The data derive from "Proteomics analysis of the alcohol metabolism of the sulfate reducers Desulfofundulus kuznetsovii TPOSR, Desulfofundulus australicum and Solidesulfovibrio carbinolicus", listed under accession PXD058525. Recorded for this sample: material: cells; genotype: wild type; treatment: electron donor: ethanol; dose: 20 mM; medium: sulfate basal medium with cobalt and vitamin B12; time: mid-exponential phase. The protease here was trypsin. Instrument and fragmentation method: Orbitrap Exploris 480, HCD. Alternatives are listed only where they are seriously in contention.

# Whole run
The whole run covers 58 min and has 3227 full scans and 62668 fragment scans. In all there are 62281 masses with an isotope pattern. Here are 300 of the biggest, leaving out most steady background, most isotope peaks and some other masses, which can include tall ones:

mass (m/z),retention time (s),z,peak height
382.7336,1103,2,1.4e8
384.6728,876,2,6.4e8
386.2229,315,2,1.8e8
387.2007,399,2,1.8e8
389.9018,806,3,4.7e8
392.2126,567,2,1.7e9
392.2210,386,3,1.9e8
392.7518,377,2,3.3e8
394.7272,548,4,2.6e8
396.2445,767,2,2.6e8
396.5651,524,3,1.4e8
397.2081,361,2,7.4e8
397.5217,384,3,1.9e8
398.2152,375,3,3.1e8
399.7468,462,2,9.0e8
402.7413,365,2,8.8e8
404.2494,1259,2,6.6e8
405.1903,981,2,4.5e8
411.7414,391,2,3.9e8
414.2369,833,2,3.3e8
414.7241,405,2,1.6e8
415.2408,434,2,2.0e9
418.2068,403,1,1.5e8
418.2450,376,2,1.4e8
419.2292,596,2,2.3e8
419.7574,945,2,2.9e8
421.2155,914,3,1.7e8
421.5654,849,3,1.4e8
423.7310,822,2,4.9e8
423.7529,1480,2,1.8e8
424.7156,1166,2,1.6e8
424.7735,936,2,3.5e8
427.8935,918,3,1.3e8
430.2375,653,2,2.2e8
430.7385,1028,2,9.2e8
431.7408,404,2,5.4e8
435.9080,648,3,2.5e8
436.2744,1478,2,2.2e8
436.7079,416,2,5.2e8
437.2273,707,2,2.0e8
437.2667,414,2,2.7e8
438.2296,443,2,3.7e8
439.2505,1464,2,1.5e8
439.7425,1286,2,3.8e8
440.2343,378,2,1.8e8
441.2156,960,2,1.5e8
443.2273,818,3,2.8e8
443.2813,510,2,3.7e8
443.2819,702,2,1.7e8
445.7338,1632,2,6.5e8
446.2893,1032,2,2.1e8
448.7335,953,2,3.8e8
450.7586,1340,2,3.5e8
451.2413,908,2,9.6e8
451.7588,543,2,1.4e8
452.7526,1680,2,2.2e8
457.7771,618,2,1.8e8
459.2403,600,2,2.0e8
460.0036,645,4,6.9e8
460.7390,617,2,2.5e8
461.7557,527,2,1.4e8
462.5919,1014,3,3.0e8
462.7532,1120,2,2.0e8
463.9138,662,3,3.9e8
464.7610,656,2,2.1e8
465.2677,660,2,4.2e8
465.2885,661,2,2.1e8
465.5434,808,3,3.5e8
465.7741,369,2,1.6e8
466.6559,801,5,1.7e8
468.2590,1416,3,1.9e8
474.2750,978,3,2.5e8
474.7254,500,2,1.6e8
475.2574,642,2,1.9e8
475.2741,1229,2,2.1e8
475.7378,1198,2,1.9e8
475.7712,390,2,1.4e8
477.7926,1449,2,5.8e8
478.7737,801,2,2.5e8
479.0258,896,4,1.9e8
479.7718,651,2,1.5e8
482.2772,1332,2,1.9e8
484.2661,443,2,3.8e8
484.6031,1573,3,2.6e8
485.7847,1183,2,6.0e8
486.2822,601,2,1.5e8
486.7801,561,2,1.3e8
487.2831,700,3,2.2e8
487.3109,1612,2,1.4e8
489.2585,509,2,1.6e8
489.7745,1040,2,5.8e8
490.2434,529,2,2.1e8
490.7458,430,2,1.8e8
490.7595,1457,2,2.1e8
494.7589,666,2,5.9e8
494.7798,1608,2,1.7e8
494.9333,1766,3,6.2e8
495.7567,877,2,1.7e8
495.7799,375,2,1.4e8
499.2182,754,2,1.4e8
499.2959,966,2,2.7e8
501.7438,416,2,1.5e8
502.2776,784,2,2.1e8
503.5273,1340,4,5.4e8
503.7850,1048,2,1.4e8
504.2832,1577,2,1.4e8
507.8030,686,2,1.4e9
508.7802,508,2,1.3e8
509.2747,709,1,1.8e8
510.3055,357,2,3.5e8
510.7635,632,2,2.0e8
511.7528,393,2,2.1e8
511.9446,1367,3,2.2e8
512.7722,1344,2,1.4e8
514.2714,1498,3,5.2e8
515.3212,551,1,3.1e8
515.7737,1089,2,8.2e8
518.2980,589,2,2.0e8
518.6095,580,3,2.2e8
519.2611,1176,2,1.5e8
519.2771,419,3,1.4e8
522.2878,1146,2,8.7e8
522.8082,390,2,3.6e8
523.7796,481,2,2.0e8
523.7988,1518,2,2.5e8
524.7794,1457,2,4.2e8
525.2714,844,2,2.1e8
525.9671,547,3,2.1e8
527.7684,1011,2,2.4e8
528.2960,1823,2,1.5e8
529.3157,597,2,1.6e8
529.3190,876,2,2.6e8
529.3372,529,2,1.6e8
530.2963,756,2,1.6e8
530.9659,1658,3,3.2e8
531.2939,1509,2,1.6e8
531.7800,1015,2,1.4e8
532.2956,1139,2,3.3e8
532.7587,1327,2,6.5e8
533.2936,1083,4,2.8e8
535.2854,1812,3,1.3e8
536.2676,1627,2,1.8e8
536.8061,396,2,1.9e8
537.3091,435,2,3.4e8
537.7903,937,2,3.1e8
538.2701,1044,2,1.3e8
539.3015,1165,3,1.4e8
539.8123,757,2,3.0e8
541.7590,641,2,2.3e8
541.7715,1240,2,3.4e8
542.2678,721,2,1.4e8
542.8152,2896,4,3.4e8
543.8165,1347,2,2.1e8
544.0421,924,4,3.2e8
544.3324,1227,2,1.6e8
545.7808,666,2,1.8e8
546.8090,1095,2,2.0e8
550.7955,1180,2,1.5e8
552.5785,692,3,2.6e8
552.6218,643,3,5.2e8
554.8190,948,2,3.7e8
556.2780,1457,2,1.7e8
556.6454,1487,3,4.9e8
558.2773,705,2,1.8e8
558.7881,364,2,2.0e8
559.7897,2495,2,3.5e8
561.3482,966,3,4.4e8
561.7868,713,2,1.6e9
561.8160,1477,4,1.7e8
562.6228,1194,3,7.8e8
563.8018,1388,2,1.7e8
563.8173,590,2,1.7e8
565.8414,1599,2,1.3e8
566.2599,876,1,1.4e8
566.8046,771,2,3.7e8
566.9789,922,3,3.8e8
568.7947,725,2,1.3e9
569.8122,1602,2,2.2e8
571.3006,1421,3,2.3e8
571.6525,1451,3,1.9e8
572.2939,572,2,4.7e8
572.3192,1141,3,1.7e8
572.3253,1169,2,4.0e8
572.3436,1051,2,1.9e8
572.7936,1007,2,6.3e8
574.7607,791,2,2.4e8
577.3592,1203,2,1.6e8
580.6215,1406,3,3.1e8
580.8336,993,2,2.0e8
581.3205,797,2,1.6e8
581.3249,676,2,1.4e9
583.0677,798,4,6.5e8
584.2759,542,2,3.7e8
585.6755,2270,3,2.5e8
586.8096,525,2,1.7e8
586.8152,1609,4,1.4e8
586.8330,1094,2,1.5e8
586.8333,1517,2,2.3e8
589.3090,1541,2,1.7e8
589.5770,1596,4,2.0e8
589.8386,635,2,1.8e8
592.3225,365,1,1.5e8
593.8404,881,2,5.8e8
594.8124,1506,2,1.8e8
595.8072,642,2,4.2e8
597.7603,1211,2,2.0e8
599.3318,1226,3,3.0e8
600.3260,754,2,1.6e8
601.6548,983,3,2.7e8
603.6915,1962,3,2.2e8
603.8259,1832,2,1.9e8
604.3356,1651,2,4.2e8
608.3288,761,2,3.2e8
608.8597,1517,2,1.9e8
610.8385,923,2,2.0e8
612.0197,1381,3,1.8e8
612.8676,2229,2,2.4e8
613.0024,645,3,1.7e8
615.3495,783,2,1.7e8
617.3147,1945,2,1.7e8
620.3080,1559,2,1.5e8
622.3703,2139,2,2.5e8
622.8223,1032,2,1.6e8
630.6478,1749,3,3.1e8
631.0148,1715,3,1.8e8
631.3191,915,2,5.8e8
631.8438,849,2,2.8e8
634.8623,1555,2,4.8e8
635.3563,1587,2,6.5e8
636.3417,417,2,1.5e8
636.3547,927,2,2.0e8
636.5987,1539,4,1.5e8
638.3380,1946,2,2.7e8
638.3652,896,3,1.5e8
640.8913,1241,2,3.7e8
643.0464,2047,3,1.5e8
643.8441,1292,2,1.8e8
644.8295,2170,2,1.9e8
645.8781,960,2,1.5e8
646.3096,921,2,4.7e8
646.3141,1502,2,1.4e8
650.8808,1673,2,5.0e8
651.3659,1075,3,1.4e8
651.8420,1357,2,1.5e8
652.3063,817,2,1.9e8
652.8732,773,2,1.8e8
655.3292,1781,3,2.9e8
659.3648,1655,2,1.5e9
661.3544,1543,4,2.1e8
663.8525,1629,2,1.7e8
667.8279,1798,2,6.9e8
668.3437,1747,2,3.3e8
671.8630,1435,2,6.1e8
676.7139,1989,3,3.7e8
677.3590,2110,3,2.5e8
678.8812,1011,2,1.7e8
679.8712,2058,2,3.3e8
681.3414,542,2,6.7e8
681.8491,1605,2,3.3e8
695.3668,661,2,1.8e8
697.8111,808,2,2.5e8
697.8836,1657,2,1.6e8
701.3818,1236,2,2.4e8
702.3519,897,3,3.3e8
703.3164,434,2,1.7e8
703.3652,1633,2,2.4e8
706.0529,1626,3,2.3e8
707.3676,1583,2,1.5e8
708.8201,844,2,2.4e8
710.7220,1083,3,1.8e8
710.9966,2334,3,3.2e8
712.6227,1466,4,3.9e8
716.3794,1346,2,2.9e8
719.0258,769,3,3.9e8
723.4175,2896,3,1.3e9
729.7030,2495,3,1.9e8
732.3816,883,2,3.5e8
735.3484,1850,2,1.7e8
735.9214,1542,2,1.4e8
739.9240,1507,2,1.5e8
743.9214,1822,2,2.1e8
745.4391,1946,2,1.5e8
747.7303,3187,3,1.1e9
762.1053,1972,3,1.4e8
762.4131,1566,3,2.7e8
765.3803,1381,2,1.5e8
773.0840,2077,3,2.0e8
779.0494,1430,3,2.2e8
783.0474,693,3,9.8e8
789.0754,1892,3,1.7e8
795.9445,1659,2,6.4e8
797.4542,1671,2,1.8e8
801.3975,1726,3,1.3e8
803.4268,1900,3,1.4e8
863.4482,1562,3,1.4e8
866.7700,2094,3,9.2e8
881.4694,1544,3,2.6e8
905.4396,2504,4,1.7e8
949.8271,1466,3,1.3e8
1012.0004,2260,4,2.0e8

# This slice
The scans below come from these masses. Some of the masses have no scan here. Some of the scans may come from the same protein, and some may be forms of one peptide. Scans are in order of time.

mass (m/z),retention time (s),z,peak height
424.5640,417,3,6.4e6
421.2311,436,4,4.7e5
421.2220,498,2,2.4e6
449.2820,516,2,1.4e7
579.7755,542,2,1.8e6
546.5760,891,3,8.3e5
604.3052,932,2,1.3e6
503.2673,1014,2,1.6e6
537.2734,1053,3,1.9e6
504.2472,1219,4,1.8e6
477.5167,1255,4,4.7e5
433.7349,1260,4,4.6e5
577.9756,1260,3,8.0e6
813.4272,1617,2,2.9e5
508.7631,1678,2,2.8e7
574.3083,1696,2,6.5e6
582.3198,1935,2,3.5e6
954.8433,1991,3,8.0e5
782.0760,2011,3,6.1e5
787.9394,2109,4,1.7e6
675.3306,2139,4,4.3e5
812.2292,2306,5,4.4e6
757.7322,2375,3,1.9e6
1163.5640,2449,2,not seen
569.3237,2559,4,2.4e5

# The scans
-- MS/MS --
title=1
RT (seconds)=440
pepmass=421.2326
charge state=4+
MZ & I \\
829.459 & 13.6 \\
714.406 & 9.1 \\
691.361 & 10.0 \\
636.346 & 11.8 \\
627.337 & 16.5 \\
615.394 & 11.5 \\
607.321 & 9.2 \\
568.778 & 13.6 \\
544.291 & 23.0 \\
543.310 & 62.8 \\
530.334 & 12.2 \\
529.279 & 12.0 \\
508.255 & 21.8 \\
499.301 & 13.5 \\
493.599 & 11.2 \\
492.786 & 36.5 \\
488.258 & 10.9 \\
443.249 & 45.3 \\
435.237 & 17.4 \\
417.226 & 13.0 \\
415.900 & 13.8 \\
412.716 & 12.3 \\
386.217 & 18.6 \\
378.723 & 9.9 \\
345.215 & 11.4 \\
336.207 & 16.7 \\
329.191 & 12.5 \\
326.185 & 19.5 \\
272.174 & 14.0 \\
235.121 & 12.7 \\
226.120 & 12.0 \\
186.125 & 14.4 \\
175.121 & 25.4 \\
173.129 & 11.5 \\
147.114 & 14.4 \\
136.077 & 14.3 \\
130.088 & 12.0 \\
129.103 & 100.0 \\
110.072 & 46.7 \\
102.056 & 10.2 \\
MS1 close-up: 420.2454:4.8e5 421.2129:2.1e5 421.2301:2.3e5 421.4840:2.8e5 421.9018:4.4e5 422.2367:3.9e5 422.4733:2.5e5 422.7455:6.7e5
Match: GKPQGETVTRVEQPR - high
From: NADH-quinone oxidoreductase subunit D (C3Y92_19015, A0A4P6HQX4, Solidesulfovibrio carbinolicus)
What each peak is: imm E 102.056, y1+ 175.121, b2+ 186.125, b5-NH3++ 226.120, y2+ 272.174, y7++ 443.249, y8++ 492.786, y4+ 529.279, y9++ 543.310, y11-H2O++ 627.337, y11++ 636.346, y12-H2O++ 691.361

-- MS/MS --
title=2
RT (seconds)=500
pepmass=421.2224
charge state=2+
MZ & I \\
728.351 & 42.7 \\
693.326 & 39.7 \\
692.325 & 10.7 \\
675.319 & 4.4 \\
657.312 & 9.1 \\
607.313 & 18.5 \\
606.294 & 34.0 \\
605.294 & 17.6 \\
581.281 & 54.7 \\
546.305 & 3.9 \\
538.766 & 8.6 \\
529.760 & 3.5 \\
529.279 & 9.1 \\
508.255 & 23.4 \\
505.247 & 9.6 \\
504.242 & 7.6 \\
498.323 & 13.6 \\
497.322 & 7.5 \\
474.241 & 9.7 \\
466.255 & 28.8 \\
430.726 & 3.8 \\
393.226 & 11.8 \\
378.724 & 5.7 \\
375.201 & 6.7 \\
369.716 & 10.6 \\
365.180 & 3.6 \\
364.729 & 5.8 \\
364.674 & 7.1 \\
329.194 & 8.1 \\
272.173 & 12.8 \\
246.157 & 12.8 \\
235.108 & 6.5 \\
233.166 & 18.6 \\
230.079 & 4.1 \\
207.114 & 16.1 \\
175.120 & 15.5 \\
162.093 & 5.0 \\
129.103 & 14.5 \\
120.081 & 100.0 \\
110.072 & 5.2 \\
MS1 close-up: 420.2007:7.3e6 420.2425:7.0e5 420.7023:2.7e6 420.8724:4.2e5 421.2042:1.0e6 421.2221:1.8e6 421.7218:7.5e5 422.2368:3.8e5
Match: IFDGHPR - high
From: Amidohydrolase (C3Y92_13260, A0A4V0YR07, Solidesulfovibrio carbinolicus)
What each peak is: imm H 110.072, imm F 120.081, y1+ 175.120, a2+ 233.166, y2+ 272.173, y4+ 466.255, y5+ 581.281, y6+ 728.351
Probably co-isolated: FSTEEAR, charge 2, m/z 420.20; its peaks: b2+ 235.108, y2+ 246.157, y3+ 375.201, y4+ 504.242, y5+ 605.294, y6+ 692.325

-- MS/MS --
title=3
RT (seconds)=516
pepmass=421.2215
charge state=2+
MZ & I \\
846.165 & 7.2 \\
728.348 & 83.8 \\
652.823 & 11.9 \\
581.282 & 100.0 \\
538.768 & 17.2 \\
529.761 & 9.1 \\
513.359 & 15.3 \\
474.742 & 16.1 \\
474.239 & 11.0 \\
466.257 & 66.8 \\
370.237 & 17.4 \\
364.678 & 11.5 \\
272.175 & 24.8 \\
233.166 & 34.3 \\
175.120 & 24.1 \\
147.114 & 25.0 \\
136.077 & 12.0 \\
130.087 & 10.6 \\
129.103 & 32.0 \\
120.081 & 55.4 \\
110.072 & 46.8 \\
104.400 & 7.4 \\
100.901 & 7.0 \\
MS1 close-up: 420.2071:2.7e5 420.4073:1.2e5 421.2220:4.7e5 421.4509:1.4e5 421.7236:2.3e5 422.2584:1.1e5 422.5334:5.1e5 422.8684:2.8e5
The same precursor as scan 2 and at about the same time. Recurring here: scan 2's y1+, y2+, y4+, y5+ and y6+.
Match: IFDGHPR - high
From: Amidohydrolase (C3Y92_13260, A0A4V0YR07, Solidesulfovibrio carbinolicus)
What each peak is: imm H 110.072, imm F 120.081, y1+ 175.120, a2+ 233.166, y2+ 272.175, y6++ 364.678, y4+ 466.257, y5+ 581.282, y6+ 728.348

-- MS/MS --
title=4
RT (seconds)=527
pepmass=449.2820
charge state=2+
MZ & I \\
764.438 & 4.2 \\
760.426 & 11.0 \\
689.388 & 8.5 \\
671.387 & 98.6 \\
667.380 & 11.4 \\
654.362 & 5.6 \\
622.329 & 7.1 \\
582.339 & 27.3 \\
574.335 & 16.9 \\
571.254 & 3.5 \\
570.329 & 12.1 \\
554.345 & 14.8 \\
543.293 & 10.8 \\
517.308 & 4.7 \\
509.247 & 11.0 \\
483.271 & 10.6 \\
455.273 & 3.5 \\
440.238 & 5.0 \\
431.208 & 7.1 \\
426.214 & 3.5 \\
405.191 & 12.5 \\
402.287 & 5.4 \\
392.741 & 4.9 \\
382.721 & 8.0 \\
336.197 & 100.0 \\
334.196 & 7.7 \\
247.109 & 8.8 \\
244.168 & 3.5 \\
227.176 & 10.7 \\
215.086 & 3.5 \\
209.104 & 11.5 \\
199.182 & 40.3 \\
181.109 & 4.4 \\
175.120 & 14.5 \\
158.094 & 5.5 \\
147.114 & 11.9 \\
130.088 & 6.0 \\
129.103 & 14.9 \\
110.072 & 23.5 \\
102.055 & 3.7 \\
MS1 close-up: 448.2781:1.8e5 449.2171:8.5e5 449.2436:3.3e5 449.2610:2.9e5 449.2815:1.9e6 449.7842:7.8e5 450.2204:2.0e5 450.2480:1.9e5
Match: ILPGDRVK - high
From: Translation initiation factor IF-1 (infA, A0A4P6HJY1, Solidesulfovibrio carbinolicus)
What each peak is: y1-H2O+ 129.103, y1-NH3+ 130.088, y1+ 147.114, a2+ 199.182, b2+ 227.176, y6++ 336.197, y7++ 392.741, y3+ 402.287, internal-PGDR 426.214, y4+ 517.308, y5+ 574.335, y6-NH3+ 654.362, y6+ 671.387

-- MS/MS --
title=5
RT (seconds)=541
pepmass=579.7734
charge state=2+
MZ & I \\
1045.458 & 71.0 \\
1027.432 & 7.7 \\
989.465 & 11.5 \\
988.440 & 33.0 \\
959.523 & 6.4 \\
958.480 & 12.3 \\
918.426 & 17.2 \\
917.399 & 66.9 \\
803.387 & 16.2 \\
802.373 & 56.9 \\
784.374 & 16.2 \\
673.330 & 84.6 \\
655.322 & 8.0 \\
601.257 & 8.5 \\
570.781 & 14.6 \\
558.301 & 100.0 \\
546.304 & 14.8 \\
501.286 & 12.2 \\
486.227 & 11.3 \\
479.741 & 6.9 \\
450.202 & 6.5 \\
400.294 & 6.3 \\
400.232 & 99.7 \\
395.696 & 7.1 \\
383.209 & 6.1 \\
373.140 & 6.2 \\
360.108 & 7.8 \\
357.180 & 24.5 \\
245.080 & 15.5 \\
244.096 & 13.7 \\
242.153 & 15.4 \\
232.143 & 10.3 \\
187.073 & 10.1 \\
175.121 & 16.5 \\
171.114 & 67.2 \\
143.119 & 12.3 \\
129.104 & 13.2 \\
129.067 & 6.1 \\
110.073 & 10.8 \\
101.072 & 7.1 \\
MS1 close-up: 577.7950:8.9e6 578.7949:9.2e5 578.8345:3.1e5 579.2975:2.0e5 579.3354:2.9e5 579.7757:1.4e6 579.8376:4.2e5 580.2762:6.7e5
Match: LGADEDGTPAGR - fairly high
From: Transglycosylase (C3Y92_01865, A0A4P6HI65, Solidesulfovibrio carbinolicus)
What each peak is: internal-GA-CO 101.072, internal-GA 129.067, a2+ 143.119, b2+ 171.114, y1+ 175.121, internal-AD 187.073, y2+ 232.143, b3+ 242.153, internal-GAD 244.096, internal-DE 245.080, b4+ 357.180, internal-DED 360.108, internal-GADE 373.140, y4-NH3+ 383.209, y4+ 400.232, y9-H2O++ 450.202, b5+ 486.227, y5+ 501.286, y6+ 558.301, p-H2O++ 570.781, b6+ 601.257, y7-H2O+ 655.322, y7+ 673.330, y8-H2O+ 784.374, y8+ 802.373, y9+ 917.399, y10+ 988.440, y11-H2O+ 1027.432, y11+ 1045.458

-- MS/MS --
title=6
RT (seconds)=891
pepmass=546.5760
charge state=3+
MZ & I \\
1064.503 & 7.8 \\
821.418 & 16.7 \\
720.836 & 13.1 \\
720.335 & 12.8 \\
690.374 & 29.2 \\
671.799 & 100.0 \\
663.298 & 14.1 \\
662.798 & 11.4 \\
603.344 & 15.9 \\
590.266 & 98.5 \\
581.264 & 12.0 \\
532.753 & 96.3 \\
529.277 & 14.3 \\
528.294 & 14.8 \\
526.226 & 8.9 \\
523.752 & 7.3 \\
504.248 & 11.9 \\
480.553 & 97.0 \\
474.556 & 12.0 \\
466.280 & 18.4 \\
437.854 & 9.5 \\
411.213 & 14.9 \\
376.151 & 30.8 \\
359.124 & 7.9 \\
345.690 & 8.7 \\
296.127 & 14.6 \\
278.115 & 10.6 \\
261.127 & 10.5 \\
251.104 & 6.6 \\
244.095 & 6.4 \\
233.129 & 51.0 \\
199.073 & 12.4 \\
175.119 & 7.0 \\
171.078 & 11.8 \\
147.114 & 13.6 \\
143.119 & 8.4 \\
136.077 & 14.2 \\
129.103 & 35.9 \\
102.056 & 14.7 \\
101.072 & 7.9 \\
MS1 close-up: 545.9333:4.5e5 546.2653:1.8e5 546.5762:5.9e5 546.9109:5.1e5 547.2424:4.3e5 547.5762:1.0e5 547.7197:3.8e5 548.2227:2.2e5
Match: no reliable match

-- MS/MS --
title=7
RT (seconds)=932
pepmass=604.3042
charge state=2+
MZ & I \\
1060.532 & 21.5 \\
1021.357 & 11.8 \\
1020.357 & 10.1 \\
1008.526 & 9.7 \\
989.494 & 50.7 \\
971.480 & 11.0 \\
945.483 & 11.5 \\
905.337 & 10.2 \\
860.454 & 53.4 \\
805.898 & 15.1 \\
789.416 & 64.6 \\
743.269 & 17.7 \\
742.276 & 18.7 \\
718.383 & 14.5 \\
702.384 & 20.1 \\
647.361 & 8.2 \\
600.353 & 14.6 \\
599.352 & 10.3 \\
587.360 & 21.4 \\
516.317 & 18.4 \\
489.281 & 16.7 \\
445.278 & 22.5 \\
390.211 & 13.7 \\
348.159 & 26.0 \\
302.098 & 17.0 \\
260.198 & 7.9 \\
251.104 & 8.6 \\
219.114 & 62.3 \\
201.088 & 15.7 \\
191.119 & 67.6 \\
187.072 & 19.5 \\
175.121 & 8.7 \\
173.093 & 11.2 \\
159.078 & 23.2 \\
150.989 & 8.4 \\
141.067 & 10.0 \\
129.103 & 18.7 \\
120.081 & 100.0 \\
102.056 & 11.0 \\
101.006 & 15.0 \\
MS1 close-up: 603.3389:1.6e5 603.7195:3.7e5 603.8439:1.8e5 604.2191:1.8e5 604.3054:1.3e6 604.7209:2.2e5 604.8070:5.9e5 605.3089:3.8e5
Match: FAEASDAAGQLK - high
From: Transglycosylase (C3Y92_01865, A0A4P6HI65, Solidesulfovibrio carbinolicus)
What each peak is: imm E 102.056, imm F 120.081, y1-H2O+ 129.103, internal-AS-H2O 141.067, internal-AS 159.078, internal-AE-CO 173.093, internal-DA 187.072, a2+ 191.119, internal-AE 201.088, b2+ 219.114, y2+ 260.198, b3+ 348.159, y4+ 445.278, y5+ 516.317, y6+ 587.360, y7+ 702.384, y8+ 789.416, y9+ 860.454, y10-H2O+ 971.480, y10+ 989.494, y11+ 1060.532

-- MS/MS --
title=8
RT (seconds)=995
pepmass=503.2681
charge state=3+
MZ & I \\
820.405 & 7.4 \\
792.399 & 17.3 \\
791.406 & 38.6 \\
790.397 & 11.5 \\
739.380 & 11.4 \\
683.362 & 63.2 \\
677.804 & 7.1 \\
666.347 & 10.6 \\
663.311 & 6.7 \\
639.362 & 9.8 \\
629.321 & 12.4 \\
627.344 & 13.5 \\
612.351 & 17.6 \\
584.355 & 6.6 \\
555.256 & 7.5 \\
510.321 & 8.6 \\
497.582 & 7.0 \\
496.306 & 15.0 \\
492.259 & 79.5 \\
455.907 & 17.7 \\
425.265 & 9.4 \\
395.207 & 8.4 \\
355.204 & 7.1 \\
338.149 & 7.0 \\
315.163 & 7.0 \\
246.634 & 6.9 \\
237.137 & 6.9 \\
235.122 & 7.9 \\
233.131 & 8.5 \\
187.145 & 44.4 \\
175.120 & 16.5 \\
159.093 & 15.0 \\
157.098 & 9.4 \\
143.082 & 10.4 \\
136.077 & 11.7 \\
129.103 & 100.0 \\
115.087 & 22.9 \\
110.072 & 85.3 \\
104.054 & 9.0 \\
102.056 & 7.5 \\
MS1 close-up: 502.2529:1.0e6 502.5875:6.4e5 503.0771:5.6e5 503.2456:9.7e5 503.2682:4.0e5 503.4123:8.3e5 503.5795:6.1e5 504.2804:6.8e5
Match: AAPDRADLAMAHIR - fairly high
From: Transglycosylase (C3Y92_01865, A0A4P6HI65, Solidesulfovibrio carbinolicus)
What each peak is: imm M 104.054, imm H 110.072, a2+ 115.087, b2+ 143.082, y1+ 175.120, y3+ 425.265, y12+++ 455.907, y4+ 496.306, internal-PDRAD 555.256, y5+ 627.344, y12++ 683.362, b8-H2O+ 792.399

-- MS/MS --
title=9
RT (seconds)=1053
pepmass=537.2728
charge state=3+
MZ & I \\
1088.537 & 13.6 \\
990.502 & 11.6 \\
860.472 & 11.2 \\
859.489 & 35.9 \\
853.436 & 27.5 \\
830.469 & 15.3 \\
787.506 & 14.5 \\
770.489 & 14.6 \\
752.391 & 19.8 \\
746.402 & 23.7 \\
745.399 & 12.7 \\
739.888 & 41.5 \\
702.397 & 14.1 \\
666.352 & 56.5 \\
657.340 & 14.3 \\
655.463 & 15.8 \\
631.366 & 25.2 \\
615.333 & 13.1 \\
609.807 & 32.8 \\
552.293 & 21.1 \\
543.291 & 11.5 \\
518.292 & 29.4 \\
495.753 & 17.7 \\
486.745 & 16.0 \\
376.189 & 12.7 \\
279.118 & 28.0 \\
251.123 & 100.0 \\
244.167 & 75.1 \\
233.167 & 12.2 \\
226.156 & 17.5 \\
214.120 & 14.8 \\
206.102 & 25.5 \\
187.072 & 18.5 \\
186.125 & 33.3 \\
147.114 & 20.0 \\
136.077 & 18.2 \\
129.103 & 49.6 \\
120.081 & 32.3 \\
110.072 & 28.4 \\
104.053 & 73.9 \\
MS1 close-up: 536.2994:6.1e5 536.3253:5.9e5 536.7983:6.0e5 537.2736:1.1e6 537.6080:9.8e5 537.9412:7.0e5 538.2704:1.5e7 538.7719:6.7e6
Match: MFIDIHTHAYHPK - high
From: Amidohydrolase (C3Y92_13260, A0A4V0YR07, Solidesulfovibrio carbinolicus)
What each peak is: imm M 104.053, imm H 110.072, imm F 120.081, y1-H2O+ 129.103, imm Y 136.077, y1+ 147.114, y2-H2O+ 226.156, y2+ 244.167, a2+ 251.123, b2+ 279.118, internal-FID 376.189, y8-H2O++ 486.745, y8++ 495.753, y9-H2O++ 543.291, y9++ 552.293, y10++ 609.807, y5+ 615.333, y11-H2O++ 657.340, y11++ 666.352, y12++ 739.888, y6+ 752.391, y7+ 853.436, y8+ 990.502

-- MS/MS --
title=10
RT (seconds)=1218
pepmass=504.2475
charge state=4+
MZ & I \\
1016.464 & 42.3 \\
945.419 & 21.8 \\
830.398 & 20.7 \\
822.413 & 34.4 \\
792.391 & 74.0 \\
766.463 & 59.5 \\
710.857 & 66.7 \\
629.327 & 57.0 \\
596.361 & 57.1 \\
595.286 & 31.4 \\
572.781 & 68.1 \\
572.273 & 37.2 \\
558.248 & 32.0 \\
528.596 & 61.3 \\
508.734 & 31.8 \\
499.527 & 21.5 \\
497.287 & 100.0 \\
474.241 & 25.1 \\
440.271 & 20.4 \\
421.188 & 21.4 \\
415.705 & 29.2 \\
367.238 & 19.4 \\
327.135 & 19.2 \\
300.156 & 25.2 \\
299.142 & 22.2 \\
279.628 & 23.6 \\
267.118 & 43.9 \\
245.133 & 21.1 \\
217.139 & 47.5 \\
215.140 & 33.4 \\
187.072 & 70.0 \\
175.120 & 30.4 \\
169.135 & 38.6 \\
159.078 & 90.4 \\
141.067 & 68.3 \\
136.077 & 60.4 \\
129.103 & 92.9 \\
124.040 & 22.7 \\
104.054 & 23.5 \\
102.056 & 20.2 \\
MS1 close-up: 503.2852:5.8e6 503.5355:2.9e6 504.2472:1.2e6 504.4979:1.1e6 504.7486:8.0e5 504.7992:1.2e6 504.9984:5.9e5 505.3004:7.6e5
Match: GELMYYLKADGSKHMDR - high
From: NADH-quinone oxidoreductase subunit D (C3Y92_19015, A0A4P6HQX4, Solidesulfovibrio carbinolicus)
What each peak is: imm E 102.056, imm M 104.054, imm Y 136.077, a2+ 159.078, y1+ 175.120, b2+ 187.072, internal-LM-CO 217.139, internal-LM 245.133, y4++ 279.628, internal-YY-CO 299.142, b3+ 300.156, internal-YY 327.135, y7++ 415.705, y3+ 421.188, y12+++ 474.241, y9++ 508.734, y13+++ 528.596, y4+ 558.248, y14+++ 572.273, y10++ 572.781, y11++ 629.327, y12++ 710.857, y13++ 792.391, y7+ 830.398, y8+ 945.419, y9+ 1016.464

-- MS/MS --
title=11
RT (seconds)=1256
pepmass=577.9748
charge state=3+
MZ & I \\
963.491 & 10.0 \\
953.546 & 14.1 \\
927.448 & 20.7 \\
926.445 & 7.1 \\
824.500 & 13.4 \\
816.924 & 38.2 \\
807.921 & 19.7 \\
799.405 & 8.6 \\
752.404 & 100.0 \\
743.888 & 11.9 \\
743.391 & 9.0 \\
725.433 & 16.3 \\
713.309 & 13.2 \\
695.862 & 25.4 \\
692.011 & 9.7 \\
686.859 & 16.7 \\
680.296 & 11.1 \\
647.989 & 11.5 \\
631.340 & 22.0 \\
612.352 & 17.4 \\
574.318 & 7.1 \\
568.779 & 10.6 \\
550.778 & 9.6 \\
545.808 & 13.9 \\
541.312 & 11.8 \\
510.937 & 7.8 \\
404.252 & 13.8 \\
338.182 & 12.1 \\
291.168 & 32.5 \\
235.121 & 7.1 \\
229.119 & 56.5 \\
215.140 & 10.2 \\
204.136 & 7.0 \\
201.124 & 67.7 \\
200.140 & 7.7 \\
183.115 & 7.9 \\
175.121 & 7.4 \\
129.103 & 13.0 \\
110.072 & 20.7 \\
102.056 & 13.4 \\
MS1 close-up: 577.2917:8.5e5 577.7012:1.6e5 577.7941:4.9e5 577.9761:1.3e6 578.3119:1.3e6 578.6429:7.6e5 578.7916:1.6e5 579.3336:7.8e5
Match: VELENGHEVLAHISGK - high
From: Translation initiation factor IF-1 (infA, A0A4P6HJY1, Solidesulfovibrio carbinolicus)
What each peak is: imm E 102.056, imm H 110.072, y1-H2O+ 129.103, a2+ 201.124, y2+ 204.136, b2+ 229.119, y3+ 291.168, internal-HIS 338.182, y4+ 404.252, y5+ 541.312, y10++ 545.808, y11++ 574.318, y6+ 612.352, y12++ 631.340, y13-H2O++ 686.859, y13++ 695.862, y7+ 725.433, y14-H2O++ 743.391, y14-NH3++ 743.888, y14++ 752.404, y15-H2O++ 807.921, y15++ 816.924, y8+ 824.500, y9+ 953.546

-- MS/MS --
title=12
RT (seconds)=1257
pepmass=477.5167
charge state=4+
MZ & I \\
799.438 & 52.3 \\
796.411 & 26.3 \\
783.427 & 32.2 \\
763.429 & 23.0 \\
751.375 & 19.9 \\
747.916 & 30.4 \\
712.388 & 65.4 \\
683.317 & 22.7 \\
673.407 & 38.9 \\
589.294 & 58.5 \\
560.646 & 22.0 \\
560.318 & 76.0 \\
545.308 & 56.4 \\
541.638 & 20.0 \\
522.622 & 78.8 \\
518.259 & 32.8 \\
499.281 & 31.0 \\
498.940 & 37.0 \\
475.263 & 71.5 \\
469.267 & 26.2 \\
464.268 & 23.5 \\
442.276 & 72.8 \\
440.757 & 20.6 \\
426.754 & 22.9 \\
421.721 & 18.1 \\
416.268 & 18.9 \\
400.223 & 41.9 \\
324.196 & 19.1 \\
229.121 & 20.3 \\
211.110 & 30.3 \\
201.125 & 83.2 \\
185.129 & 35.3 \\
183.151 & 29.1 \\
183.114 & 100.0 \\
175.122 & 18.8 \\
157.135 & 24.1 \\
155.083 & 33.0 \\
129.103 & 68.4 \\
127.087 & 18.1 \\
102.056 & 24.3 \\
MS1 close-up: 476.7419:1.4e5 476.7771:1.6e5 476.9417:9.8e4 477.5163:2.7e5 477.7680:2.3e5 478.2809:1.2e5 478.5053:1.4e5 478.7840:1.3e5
Match: EVLAAPGRDDPLKEVAAR - high
From: Transglycosylase (C3Y92_01865, A0A4P6HI65, Solidesulfovibrio carbinolicus)
What each peak is: a1+ 102.056, internal-PG-CO 127.087, internal-PG 155.083, internal-LA-CO 157.135, y1+ 175.122, internal-LA 185.129, a2+ 201.125, b2-H2O+ 211.110, b2+ 229.121, b3-H2O+ 324.196, y4+ 416.268, y8++ 442.276, y13+++ 475.263, y14+++ 498.940, y15+++ 522.622, y5+ 545.308, y16+++ 560.318, y6+ 673.407, y13++ 712.388, y14++ 747.916, y15++ 783.427

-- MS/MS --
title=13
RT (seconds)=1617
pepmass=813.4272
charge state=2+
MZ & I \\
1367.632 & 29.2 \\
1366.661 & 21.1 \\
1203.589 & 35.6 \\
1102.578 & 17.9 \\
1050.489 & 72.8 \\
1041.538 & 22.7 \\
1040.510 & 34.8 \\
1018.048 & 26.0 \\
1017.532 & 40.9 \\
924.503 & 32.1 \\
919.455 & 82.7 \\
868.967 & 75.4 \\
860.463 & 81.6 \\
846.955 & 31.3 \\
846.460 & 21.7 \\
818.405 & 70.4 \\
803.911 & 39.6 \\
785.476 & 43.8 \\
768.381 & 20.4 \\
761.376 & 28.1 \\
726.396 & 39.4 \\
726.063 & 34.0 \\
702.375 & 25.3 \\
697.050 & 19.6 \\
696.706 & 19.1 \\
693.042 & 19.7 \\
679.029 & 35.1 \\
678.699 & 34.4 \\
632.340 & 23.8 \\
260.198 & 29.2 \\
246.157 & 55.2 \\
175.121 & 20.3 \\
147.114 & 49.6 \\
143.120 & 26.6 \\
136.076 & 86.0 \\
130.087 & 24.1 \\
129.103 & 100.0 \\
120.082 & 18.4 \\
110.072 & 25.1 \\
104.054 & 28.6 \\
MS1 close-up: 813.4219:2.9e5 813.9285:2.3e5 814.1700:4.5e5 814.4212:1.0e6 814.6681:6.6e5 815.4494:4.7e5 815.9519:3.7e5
Match: VEQPRGELMYYLK - medium
From: NADH-quinone oxidoreductase subunit D (C3Y92_19015, A0A4P6HQX4, Solidesulfovibrio carbinolicus), if the peptide is right
What each peak is: imm M 104.054, y1-H2O+ 129.103, y1-NH3+ 130.087, imm Y 136.076, y1+ 147.114, y2+ 260.198, b9+ 1040.510, b10+ 1203.589, b11+ 1366.661
Probably co-isolated: HRNPDGSYLERPIALKADAVMTGESIADAR, charge 4, m/z 814.17; its peaks: y1+ 175.121, y2+ 246.157, y6+ 632.340, y8+ 818.405, y9+ 919.455, y10+ 1050.489

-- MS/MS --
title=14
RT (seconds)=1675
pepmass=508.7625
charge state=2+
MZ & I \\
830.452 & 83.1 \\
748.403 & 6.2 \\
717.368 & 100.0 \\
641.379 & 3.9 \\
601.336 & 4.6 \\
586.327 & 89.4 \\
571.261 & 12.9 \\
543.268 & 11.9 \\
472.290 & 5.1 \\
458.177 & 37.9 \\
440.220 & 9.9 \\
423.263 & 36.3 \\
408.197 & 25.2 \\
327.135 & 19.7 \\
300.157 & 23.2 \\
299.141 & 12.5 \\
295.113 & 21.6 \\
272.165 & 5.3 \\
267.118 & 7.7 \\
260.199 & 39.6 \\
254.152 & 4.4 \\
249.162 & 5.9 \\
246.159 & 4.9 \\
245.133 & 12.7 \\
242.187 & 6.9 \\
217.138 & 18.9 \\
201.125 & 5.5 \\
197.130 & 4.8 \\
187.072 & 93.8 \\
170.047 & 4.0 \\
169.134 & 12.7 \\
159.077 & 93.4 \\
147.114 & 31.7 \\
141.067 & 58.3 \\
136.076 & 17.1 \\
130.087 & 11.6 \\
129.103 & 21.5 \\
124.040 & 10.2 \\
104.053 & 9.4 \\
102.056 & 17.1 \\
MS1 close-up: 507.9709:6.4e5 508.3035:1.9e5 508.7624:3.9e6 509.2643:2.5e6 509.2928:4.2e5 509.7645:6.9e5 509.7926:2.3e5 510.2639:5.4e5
Match: GELMYYLK - high
From: NADH-quinone oxidoreductase subunit D (C3Y92_19015, A0A4P6HQX4, Solidesulfovibrio carbinolicus)
What each peak is: imm E 102.056, imm M 104.053, y1-H2O+ 129.103, y1-NH3+ 130.087, imm Y 136.076, y1+ 147.114, a2+ 159.077, b2+ 187.072, internal-LM-CO 217.138, y2-H2O+ 242.187, internal-LM 245.133, y2+ 260.199, internal-MY-CO 267.118, a3+ 272.165, internal-MY 295.113, internal-YY-CO 299.141, b3+ 300.157, internal-YY 327.135, internal-LMY 408.197, y3+ 423.263, internal-YYL 440.220, internal-MYY 458.177, internal-LMYY 571.261, y4+ 586.327, y5+ 717.368, y6+ 830.452

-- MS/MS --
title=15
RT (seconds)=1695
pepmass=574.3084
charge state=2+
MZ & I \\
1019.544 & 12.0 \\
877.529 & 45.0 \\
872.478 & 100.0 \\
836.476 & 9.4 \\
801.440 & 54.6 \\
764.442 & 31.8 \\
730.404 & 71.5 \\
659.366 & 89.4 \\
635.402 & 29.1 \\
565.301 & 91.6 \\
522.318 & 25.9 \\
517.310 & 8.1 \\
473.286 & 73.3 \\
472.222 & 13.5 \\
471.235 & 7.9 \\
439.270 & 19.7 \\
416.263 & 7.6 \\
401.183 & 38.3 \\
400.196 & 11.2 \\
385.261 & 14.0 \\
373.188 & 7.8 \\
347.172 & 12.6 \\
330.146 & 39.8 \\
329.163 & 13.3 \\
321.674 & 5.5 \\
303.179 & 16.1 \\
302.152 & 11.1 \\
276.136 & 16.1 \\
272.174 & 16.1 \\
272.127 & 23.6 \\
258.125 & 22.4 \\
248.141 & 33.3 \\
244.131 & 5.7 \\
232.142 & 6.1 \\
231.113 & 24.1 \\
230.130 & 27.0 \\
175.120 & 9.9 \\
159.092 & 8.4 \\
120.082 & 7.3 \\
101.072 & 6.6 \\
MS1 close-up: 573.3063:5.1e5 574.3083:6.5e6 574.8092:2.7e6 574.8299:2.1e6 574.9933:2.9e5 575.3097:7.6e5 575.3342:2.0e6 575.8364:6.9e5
Match: QFAAAWGIAGR - high
From: Methyltransferase type 11 domain-containing protein (C3Y92_20095, A0A4P6I635, Solidesulfovibrio carbinolicus)
What each peak is: a1+ 101.072, imm F 120.082, imm W 159.092, y1+ 175.120, y2+ 232.142, a2+ 248.141, b2-H2O+ 258.125, b2+ 276.136, y3+ 303.179, y6-NH3++ 321.674, b3-H2O+ 329.163, b3-NH3+ 330.146, b3+ 347.172, b4-H2O+ 400.196, b4-NH3+ 401.183, y4+ 416.263, b5-H2O+ 471.235, b5-NH3+ 472.222, y5+ 473.286, p-H2O++ 565.301, y6+ 659.366, y7+ 730.404, y8+ 801.440, y9+ 872.478, y10+ 1019.544
Probably co-isolated: DGVLELHLPR, charge 2, m/z 574.83; its peaks: b3+ 272.127, y2+ 272.174, y3+ 385.261, y4+ 522.318, y5+ 635.402, y6+ 764.442, y7+ 877.529

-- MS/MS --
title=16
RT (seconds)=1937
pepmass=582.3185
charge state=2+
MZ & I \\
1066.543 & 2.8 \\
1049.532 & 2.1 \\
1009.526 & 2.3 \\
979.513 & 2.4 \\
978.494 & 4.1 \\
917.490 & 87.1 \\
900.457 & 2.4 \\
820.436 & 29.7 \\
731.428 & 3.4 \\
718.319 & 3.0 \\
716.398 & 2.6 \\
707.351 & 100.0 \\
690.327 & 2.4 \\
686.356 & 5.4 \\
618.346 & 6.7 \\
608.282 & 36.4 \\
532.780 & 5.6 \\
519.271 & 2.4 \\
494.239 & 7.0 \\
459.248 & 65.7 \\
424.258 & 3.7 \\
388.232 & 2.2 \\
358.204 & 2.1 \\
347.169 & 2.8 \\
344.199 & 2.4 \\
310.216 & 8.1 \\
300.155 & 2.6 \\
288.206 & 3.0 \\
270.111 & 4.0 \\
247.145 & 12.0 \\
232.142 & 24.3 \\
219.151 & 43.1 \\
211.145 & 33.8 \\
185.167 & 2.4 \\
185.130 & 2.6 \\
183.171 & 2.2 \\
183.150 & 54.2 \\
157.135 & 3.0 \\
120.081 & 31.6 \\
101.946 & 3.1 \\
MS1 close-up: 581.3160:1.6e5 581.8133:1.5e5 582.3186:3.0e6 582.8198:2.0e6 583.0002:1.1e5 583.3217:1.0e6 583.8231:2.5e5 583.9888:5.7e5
Match: VFPIVNFDGR - high
From: Methyltransferase type 11 domain-containing protein (C3Y92_20095, A0A4P6I635, Solidesulfovibrio carbinolicus)
What each peak is: imm F 120.081, internal-PI-CO 183.150, internal-PI 211.145, a2+ 219.151, y2+ 232.142, b2+ 247.145, internal-PIV 310.216, b3+ 344.199, y3+ 347.169, internal-PIVN 424.258, y8++ 459.248, y4+ 494.239, y9++ 532.780, y5+ 608.282, internal-PIVNFD 686.356, y6-NH3+ 690.327, y6+ 707.351, y7+ 820.436, y8-NH3+ 900.457, y8+ 917.490

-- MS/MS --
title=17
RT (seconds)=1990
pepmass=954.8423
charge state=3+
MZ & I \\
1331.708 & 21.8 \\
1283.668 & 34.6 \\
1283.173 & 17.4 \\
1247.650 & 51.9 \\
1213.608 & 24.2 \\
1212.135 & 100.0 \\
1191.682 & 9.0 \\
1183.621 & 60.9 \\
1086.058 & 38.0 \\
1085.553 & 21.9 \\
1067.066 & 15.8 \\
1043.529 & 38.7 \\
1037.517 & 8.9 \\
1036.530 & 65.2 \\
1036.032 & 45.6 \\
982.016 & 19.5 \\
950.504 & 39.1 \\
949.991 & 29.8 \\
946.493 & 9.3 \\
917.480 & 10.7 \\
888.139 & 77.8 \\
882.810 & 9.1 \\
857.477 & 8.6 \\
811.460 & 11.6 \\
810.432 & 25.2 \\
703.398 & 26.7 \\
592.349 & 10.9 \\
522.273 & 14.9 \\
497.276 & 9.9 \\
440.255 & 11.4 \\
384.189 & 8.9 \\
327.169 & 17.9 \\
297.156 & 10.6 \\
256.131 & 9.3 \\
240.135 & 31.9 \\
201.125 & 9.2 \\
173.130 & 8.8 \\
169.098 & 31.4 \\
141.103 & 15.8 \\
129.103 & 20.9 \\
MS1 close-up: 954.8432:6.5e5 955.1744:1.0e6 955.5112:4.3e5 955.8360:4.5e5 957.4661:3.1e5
Match: ISPAAGPVVGDGERPVFVAPAGDGAWTLR - fairly high
From: UPF0235 protein C3Y92_10460 (C3Y92_10460, A0A4P6HKY2, Solidesulfovibrio carbinolicus)
What each peak is: internal-PA-CO 141.103, internal-PA 169.098, a2+ 173.130, b2+ 201.125, internal-PAA 240.135, internal-SPA 256.131, internal-PAAG 297.156, internal-SPAA 327.169, b5+ 440.255, b6+ 497.276, y10++ 522.273, y6+ 703.398, y27+++ 888.139, b11-H2O+ 946.493, y18++ 949.991, b20-NH3++ 950.504, y20++ 1036.032, y20++ M+1 1036.530, y10+ 1043.529, y21++ 1085.553, y21++ M+1 1086.058, y23++ 1183.621, y24++ 1212.135, y25++ 1247.650, y26++ 1283.173, y26++ M+1 1283.668, y27++ 1331.708

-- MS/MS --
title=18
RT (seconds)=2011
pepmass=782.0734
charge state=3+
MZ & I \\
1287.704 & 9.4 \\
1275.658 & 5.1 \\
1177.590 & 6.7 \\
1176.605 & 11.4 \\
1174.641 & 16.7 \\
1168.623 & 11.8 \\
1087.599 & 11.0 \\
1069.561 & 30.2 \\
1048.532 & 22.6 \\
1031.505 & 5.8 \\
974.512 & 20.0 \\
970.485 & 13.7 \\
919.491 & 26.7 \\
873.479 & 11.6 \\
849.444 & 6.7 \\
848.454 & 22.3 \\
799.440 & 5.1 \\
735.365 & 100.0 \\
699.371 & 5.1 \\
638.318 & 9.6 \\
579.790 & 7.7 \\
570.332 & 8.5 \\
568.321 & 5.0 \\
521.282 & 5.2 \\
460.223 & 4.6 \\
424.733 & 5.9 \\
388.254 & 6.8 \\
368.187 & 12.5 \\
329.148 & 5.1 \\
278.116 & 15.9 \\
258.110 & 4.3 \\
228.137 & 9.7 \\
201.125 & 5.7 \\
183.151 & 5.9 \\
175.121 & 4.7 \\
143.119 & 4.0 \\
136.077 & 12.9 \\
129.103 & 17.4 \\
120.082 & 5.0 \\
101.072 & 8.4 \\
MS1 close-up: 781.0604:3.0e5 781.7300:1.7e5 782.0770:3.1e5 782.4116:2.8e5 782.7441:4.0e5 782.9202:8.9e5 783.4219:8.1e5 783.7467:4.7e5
Match: AKEGAIEVDGVVQEALPNAMFR - high
From: Translation initiation factor IF-1 (infA, A0A4P6HJY1, Solidesulfovibrio carbinolicus)
What each peak is: imm Q 101.072, imm F 120.082, y1+ 175.121, internal-VQ 228.137, internal-QE 258.110, internal-QEA 329.148, y6++ 368.187, y7++ 424.733, b6+ 570.332, y10-H2O++ 579.790, y5+ 638.318, b7+ 699.371, y6+ 735.365, y7+ 848.454, y8+ 919.491, b10+ 970.485, y9-NH3+ 1031.505, y9+ 1048.532, b11+ 1069.561, b12+ 1168.623, y10+ 1176.605, y11+ 1275.658

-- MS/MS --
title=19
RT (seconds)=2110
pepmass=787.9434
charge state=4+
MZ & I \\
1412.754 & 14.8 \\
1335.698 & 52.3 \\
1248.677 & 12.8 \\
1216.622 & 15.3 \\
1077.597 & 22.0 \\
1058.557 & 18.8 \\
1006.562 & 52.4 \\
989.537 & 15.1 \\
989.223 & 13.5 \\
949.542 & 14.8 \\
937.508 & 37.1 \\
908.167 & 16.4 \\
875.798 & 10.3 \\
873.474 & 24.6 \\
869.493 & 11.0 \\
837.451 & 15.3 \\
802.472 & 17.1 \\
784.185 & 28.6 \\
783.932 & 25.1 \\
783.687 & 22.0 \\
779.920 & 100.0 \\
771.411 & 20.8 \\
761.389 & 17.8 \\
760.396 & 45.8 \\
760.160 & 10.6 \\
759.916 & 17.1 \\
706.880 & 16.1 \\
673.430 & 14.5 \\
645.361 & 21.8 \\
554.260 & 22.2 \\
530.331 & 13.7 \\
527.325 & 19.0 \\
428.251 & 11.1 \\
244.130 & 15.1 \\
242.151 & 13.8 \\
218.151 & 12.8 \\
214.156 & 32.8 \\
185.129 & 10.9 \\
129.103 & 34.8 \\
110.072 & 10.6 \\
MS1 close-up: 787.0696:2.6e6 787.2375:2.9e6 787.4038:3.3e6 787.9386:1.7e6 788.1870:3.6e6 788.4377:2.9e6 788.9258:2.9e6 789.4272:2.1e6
Match: IADKVLAQLEGHYGIKPVGTGQIDDLLER - fairly high
From: Amidohydrolase (C3Y92_13260, A0A4V0YR07, Solidesulfovibrio carbinolicus)
What each peak is: imm H 110.072, b2+ 185.129, b4+ 428.251, b5+ 527.325, y4+ 530.331, y5+ 645.361, y13++ 706.880, y6+ 760.396, p-NH3++++ 783.687, p-NH3++++ M+1 783.932, p-NH3++++ M+2 784.185, y7+ 873.474, y17++ 937.508, y9+ 1058.557, y11+ 1216.622, y13+ 1412.754
Probably co-isolated: QISGNAGFEGSIVVAK, charge 2, m/z 788.93; its peaks: y2+ 218.151, b2+ 242.151, y7+ 673.430, y8+ 802.472, y9+ 949.542, y10+ 1006.562, y11+ 1077.597, y14+ 1335.698

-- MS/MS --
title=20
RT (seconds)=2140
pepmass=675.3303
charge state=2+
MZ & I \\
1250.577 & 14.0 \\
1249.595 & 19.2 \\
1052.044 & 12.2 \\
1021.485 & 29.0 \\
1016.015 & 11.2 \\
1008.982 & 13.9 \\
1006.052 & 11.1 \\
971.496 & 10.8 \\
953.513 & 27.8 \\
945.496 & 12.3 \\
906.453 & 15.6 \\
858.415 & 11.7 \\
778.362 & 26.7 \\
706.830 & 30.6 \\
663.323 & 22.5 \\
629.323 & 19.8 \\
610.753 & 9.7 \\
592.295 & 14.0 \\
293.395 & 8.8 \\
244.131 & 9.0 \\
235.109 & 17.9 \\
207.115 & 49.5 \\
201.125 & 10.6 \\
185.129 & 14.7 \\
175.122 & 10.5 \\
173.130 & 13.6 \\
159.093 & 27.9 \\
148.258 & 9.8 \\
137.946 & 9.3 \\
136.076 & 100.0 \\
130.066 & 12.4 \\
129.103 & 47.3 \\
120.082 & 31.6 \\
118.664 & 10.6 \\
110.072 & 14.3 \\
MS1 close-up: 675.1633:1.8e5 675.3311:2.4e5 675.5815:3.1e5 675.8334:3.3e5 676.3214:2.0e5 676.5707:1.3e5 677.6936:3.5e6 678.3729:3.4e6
Match: none found

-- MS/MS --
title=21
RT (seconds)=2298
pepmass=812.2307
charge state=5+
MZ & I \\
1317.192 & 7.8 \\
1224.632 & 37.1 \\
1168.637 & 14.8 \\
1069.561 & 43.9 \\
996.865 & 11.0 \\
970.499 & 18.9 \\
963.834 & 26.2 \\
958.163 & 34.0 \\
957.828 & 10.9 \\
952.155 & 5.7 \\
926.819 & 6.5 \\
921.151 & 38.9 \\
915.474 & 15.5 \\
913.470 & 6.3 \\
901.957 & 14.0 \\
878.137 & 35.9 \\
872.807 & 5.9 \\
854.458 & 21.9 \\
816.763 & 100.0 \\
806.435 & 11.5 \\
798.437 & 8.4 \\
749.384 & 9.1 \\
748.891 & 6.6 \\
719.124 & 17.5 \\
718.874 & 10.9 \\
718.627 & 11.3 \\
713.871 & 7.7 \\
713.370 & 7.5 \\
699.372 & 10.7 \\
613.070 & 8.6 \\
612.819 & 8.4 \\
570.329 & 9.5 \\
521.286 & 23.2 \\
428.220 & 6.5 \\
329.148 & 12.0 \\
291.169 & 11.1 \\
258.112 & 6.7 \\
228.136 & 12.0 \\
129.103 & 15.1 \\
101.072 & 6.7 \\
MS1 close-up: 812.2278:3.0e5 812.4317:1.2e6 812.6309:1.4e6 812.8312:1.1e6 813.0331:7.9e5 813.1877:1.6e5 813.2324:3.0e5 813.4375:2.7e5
Against scan 18, the neutral mass is about 1712.92 Da heavier. Shared peaks include scan 18's b6+, b7+, b10+, b11+ and b12+. Shifted by that mass, divided by the ion's charge: scan 18's y6++ to 1224.632 (y22++ here).
Match: AKEGAIEVDGVVQEALPNAMFRVELENGHEVLAHISGK - fairly high
From: Translation initiation factor IF-1 (infA, A0A4P6HJY1, Solidesulfovibrio carbinolicus)
What each peak is: imm Q 101.072, y1-H2O+ 129.103, internal-VQ 228.136, internal-QE 258.112, y3+ 291.169, internal-QEA 329.148, internal-VQEA 428.220, b6+ 570.329, b7+ 699.372, b14++ 713.370, b14++ M+1 713.871, b15++ 748.891, b8+ 798.437, y22+++ 816.763, y23+++ 854.458, y24+++ 878.137, b9+ 913.470, y25+++ 921.151, y26+++ 963.834, b10+ 970.499, y27+++ 996.865, b11+ 1069.561, b12+ 1168.637, y22++ 1224.632

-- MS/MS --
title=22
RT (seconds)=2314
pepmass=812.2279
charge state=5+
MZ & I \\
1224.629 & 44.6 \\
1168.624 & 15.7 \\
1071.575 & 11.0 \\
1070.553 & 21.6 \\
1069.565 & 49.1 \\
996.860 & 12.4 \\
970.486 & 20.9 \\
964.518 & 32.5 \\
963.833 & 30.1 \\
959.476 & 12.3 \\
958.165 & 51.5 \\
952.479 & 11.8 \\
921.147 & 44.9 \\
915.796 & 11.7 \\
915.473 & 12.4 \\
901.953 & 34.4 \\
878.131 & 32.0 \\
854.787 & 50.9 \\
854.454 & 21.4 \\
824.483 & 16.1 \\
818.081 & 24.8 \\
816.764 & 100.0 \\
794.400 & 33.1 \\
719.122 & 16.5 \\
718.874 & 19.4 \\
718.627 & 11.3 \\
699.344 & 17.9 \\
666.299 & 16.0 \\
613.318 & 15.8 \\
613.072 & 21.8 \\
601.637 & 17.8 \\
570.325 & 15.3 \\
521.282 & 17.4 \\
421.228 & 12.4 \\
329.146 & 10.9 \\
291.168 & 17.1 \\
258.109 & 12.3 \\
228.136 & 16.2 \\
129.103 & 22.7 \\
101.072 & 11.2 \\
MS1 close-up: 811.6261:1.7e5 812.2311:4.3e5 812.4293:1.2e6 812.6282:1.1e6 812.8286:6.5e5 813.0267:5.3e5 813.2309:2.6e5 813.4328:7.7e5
Same precursor as scan 21 and at about the same time. The peaks in common include that scan's y3+, y22++, y22+++, y23+++, y24+++, y25+++, y26+++ and y27+++.
Match: AKEGAIEVDGVVQEALPNAMFRVELENGHEVLAHISGK - fairly high
From: Translation initiation factor IF-1 (infA, A0A4P6HJY1, Solidesulfovibrio carbinolicus)
What each peak is: imm Q 101.072, y1-H2O+ 129.103, internal-VQ 228.136, internal-QE 258.109, y3+ 291.168, internal-QEA 329.146, y12+++ 421.228, b6+ 570.325, y22+++ 816.764, y23+++ 854.454, y23+++ M+1 854.787, y24+++ 878.131, y25+++ 921.147, b10-H2O+ 952.479, y26+++ 963.833, b10+ 970.486, y27+++ 996.860, b11+ 1069.565, b12+ 1168.624, y22++ 1224.629

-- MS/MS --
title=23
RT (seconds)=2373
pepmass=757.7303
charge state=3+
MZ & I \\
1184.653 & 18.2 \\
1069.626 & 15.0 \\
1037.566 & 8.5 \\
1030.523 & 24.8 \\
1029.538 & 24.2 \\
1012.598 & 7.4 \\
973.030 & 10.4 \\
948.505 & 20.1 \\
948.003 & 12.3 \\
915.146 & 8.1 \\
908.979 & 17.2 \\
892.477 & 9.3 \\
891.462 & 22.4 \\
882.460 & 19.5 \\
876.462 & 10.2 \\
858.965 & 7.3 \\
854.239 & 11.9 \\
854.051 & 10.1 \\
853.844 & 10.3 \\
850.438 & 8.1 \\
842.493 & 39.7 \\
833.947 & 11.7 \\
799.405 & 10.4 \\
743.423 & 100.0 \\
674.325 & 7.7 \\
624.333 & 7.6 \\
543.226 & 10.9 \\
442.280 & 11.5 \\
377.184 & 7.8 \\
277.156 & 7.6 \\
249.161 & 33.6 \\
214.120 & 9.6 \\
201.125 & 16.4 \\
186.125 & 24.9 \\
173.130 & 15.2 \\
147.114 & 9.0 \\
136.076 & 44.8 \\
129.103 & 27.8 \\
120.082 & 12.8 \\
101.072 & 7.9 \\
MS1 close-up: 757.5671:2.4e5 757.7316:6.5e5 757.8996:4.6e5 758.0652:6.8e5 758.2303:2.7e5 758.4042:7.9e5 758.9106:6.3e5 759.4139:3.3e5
Match: NVYIDTSSTLAFIDDATLRR - low
From: Amidohydrolase (C3Y92_13260, A0A4V0YR07, Solidesulfovibrio carbinolicus), if the peptide is right
What each peak is: imm F 120.082, imm Y 136.076, a2+ 186.125, b2+ 214.120, b3+ 377.184, y15++ 833.947, y16-H2O++ 882.460, y16++ 891.462, y17++ 948.003, y17++ M+1 948.505, y18++ 1029.538
Probably co-isolated: SLMDGGIVPGFPLGR, charge 2, m/z 758.41; its peaks: b2+ 201.125, y4+ 442.280, b7+ 674.325, y7+ 743.423, y8+ 842.493, y10+ 1012.598, y11+ 1069.626, y12+ 1184.653

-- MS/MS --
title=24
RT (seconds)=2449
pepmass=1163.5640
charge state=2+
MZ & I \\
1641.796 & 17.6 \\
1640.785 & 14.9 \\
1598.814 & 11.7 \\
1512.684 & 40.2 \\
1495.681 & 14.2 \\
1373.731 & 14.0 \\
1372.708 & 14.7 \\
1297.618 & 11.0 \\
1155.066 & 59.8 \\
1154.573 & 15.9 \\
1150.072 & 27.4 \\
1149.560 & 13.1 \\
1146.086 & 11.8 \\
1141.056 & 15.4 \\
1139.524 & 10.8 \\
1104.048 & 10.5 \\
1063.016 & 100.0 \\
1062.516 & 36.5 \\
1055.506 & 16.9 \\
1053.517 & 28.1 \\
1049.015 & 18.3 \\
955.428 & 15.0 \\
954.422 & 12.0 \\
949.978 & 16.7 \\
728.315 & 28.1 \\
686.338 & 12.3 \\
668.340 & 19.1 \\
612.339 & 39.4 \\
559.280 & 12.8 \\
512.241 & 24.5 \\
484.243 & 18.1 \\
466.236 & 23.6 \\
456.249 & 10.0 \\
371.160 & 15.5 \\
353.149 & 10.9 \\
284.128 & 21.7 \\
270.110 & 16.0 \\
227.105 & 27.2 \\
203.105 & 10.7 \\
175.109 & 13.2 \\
Match: DPARFSFAHGGKDGHPYPVDR - very low
From: DUF763 domain-containing protein (SAMN02745218_01678, A0A1M4ZRP0, Desulfofundulus australicus), if the peptide is right
What each peak is: b3+ 284.128, y19-NH3++ 1049.015, y9+ 1055.506, p-H2O++ 1154.573, p-NH3++ 1155.066, y12+ 1297.618

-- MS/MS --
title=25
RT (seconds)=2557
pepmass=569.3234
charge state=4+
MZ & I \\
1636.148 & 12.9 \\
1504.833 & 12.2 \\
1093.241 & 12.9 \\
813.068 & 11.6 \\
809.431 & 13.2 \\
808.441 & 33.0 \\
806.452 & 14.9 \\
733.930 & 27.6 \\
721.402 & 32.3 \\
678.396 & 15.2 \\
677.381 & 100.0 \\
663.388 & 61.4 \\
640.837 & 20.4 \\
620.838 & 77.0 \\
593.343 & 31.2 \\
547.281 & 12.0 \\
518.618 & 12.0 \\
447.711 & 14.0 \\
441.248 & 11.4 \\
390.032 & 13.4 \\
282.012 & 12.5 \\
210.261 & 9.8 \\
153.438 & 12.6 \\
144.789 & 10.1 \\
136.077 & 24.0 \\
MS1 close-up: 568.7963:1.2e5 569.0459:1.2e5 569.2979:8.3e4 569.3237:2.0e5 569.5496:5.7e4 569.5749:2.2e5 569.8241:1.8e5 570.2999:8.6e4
Match: RLSLRDAELEGLLSGASALFR - fairly high
From: Amidohydrolase (C3Y92_13260, A0A4V0YR07, Solidesulfovibrio carbinolicus)
What each peak is: y5+ 593.343, b11++ 620.838, b12++ 677.381, y7+ 721.402, b13++ 733.930, y8+ 808.441

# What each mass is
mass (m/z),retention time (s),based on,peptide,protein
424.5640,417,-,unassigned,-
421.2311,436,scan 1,GKPQGETVTRVEQPR,NADH-quinone oxidoreductase subunit D (A0A4P6HQX4)
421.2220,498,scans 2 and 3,IFDGHPR,Amidohydrolase (A0A4V0YR07)
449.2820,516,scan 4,ILPGDRVK,infA
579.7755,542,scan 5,LGADEDGTPAGR,Transglycosylase (A0A4P6HI65)
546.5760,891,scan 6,unassigned,-
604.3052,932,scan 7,FAEASDAAGQLK,Transglycosylase (A0A4P6HI65)
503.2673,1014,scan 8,AAPDRADLAMAHIR,Transglycosylase (A0A4P6HI65)
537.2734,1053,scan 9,MFIDIHTHAYHPK,Amidohydrolase (A0A4V0YR07)
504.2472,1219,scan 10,GELMYYLKADGSKHMDR,NADH-quinone oxidoreductase subunit D (A0A4P6HQX4)
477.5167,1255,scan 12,EVLAAPGRDDPLKEVAAR,Transglycosylase (A0A4P6HI65)
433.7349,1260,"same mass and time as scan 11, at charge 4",VELENGHEVLAHISGK,infA
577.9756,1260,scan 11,VELENGHEVLAHISGK,infA
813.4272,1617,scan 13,VEQPRGELMYYLK (uncertain),"NADH-quinone oxidoreductase subunit D (A0A4P6HQX4), if the peptide is right"
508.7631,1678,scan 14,GELMYYLK,NADH-quinone oxidoreductase subunit D (A0A4P6HQX4)
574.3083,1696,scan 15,QFAAAWGIAGR,Methyltransferase type 11 domain-containing protein (A0A4P6I635)
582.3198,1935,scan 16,VFPIVNFDGR,Methyltransferase type 11 domain-containing protein (A0A4P6I635)
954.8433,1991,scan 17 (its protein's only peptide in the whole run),ISPAAGPVVGDGERPVFVAPAGDGAWTLR,UPF0235 protein C3Y92_10460 (A0A4P6HKY2) (rests on one peptide)
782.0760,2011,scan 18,AKEGAIEVDGVVQEALPNAMFR,infA
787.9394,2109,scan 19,IADKVLAQLEGHYGIKPVGTGQIDDLLER,Amidohydrolase (A0A4V0YR07)
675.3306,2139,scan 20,unassigned,-
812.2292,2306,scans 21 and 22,AKEGAIEVDGVVQEALPNAMFRVELENGHEVLAHISGK,infA
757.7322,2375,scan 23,NVYIDTSSTLAFIDDATLRR (uncertain),"Amidohydrolase (A0A4V0YR07), if the peptide is right"
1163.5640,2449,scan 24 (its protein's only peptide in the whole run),DPARFSFAHGGKDGHPYPVDR (only a guess),"DUF763 domain-containing protein (A0A1M4ZRP0), if the peptide is right (rests on one peptide)"
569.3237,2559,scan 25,RLSLRDAELEGLLSGASALFR,Amidohydrolase (A0A4V0YR07)

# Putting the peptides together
- Scans 1, 10 and 14: 3 peptides of NADH-quinone oxidoreductase subunit D (C3Y92_19015, A0A4P6HQX4, Solidesulfovibrio carbinolicus). These scans cover residues 285-316 of its 358 residues. Scan 13 may belong here too.
- Scans 2, 3, 9, 19 and 25: 4 peptides of Amidohydrolase (C3Y92_13260, A0A4V0YR07, Solidesulfovibrio carbinolicus). These scans cover residues 1-42, 211-217 and 241-261 of its 264 residues. Scan 23 may belong here too.
- Scans 4, 11, 18, 21 and 22: 4 peptides of Translation initiation factor IF-1 (infA, A0A4P6HJY1, Solidesulfovibrio carbinolicus). These scans cover residues 2-39 and 47-54 of its 72 residues.
- Scans 5, 7, 8 and 12: 4 peptides of Transglycosylase (C3Y92_01865, A0A4P6HI65, Solidesulfovibrio carbinolicus). These scans cover residues 63-74, 359-376, 388-399 and 550-563 of its 755 residues.
- Scans 15 and 16: 2 peptides of Methyltransferase type 11 domain-containing protein (C3Y92_20095, A0A4P6I635, Solidesulfovibrio carbinolicus). These scans cover residues 65-74 and 160-170 of its 259 residues.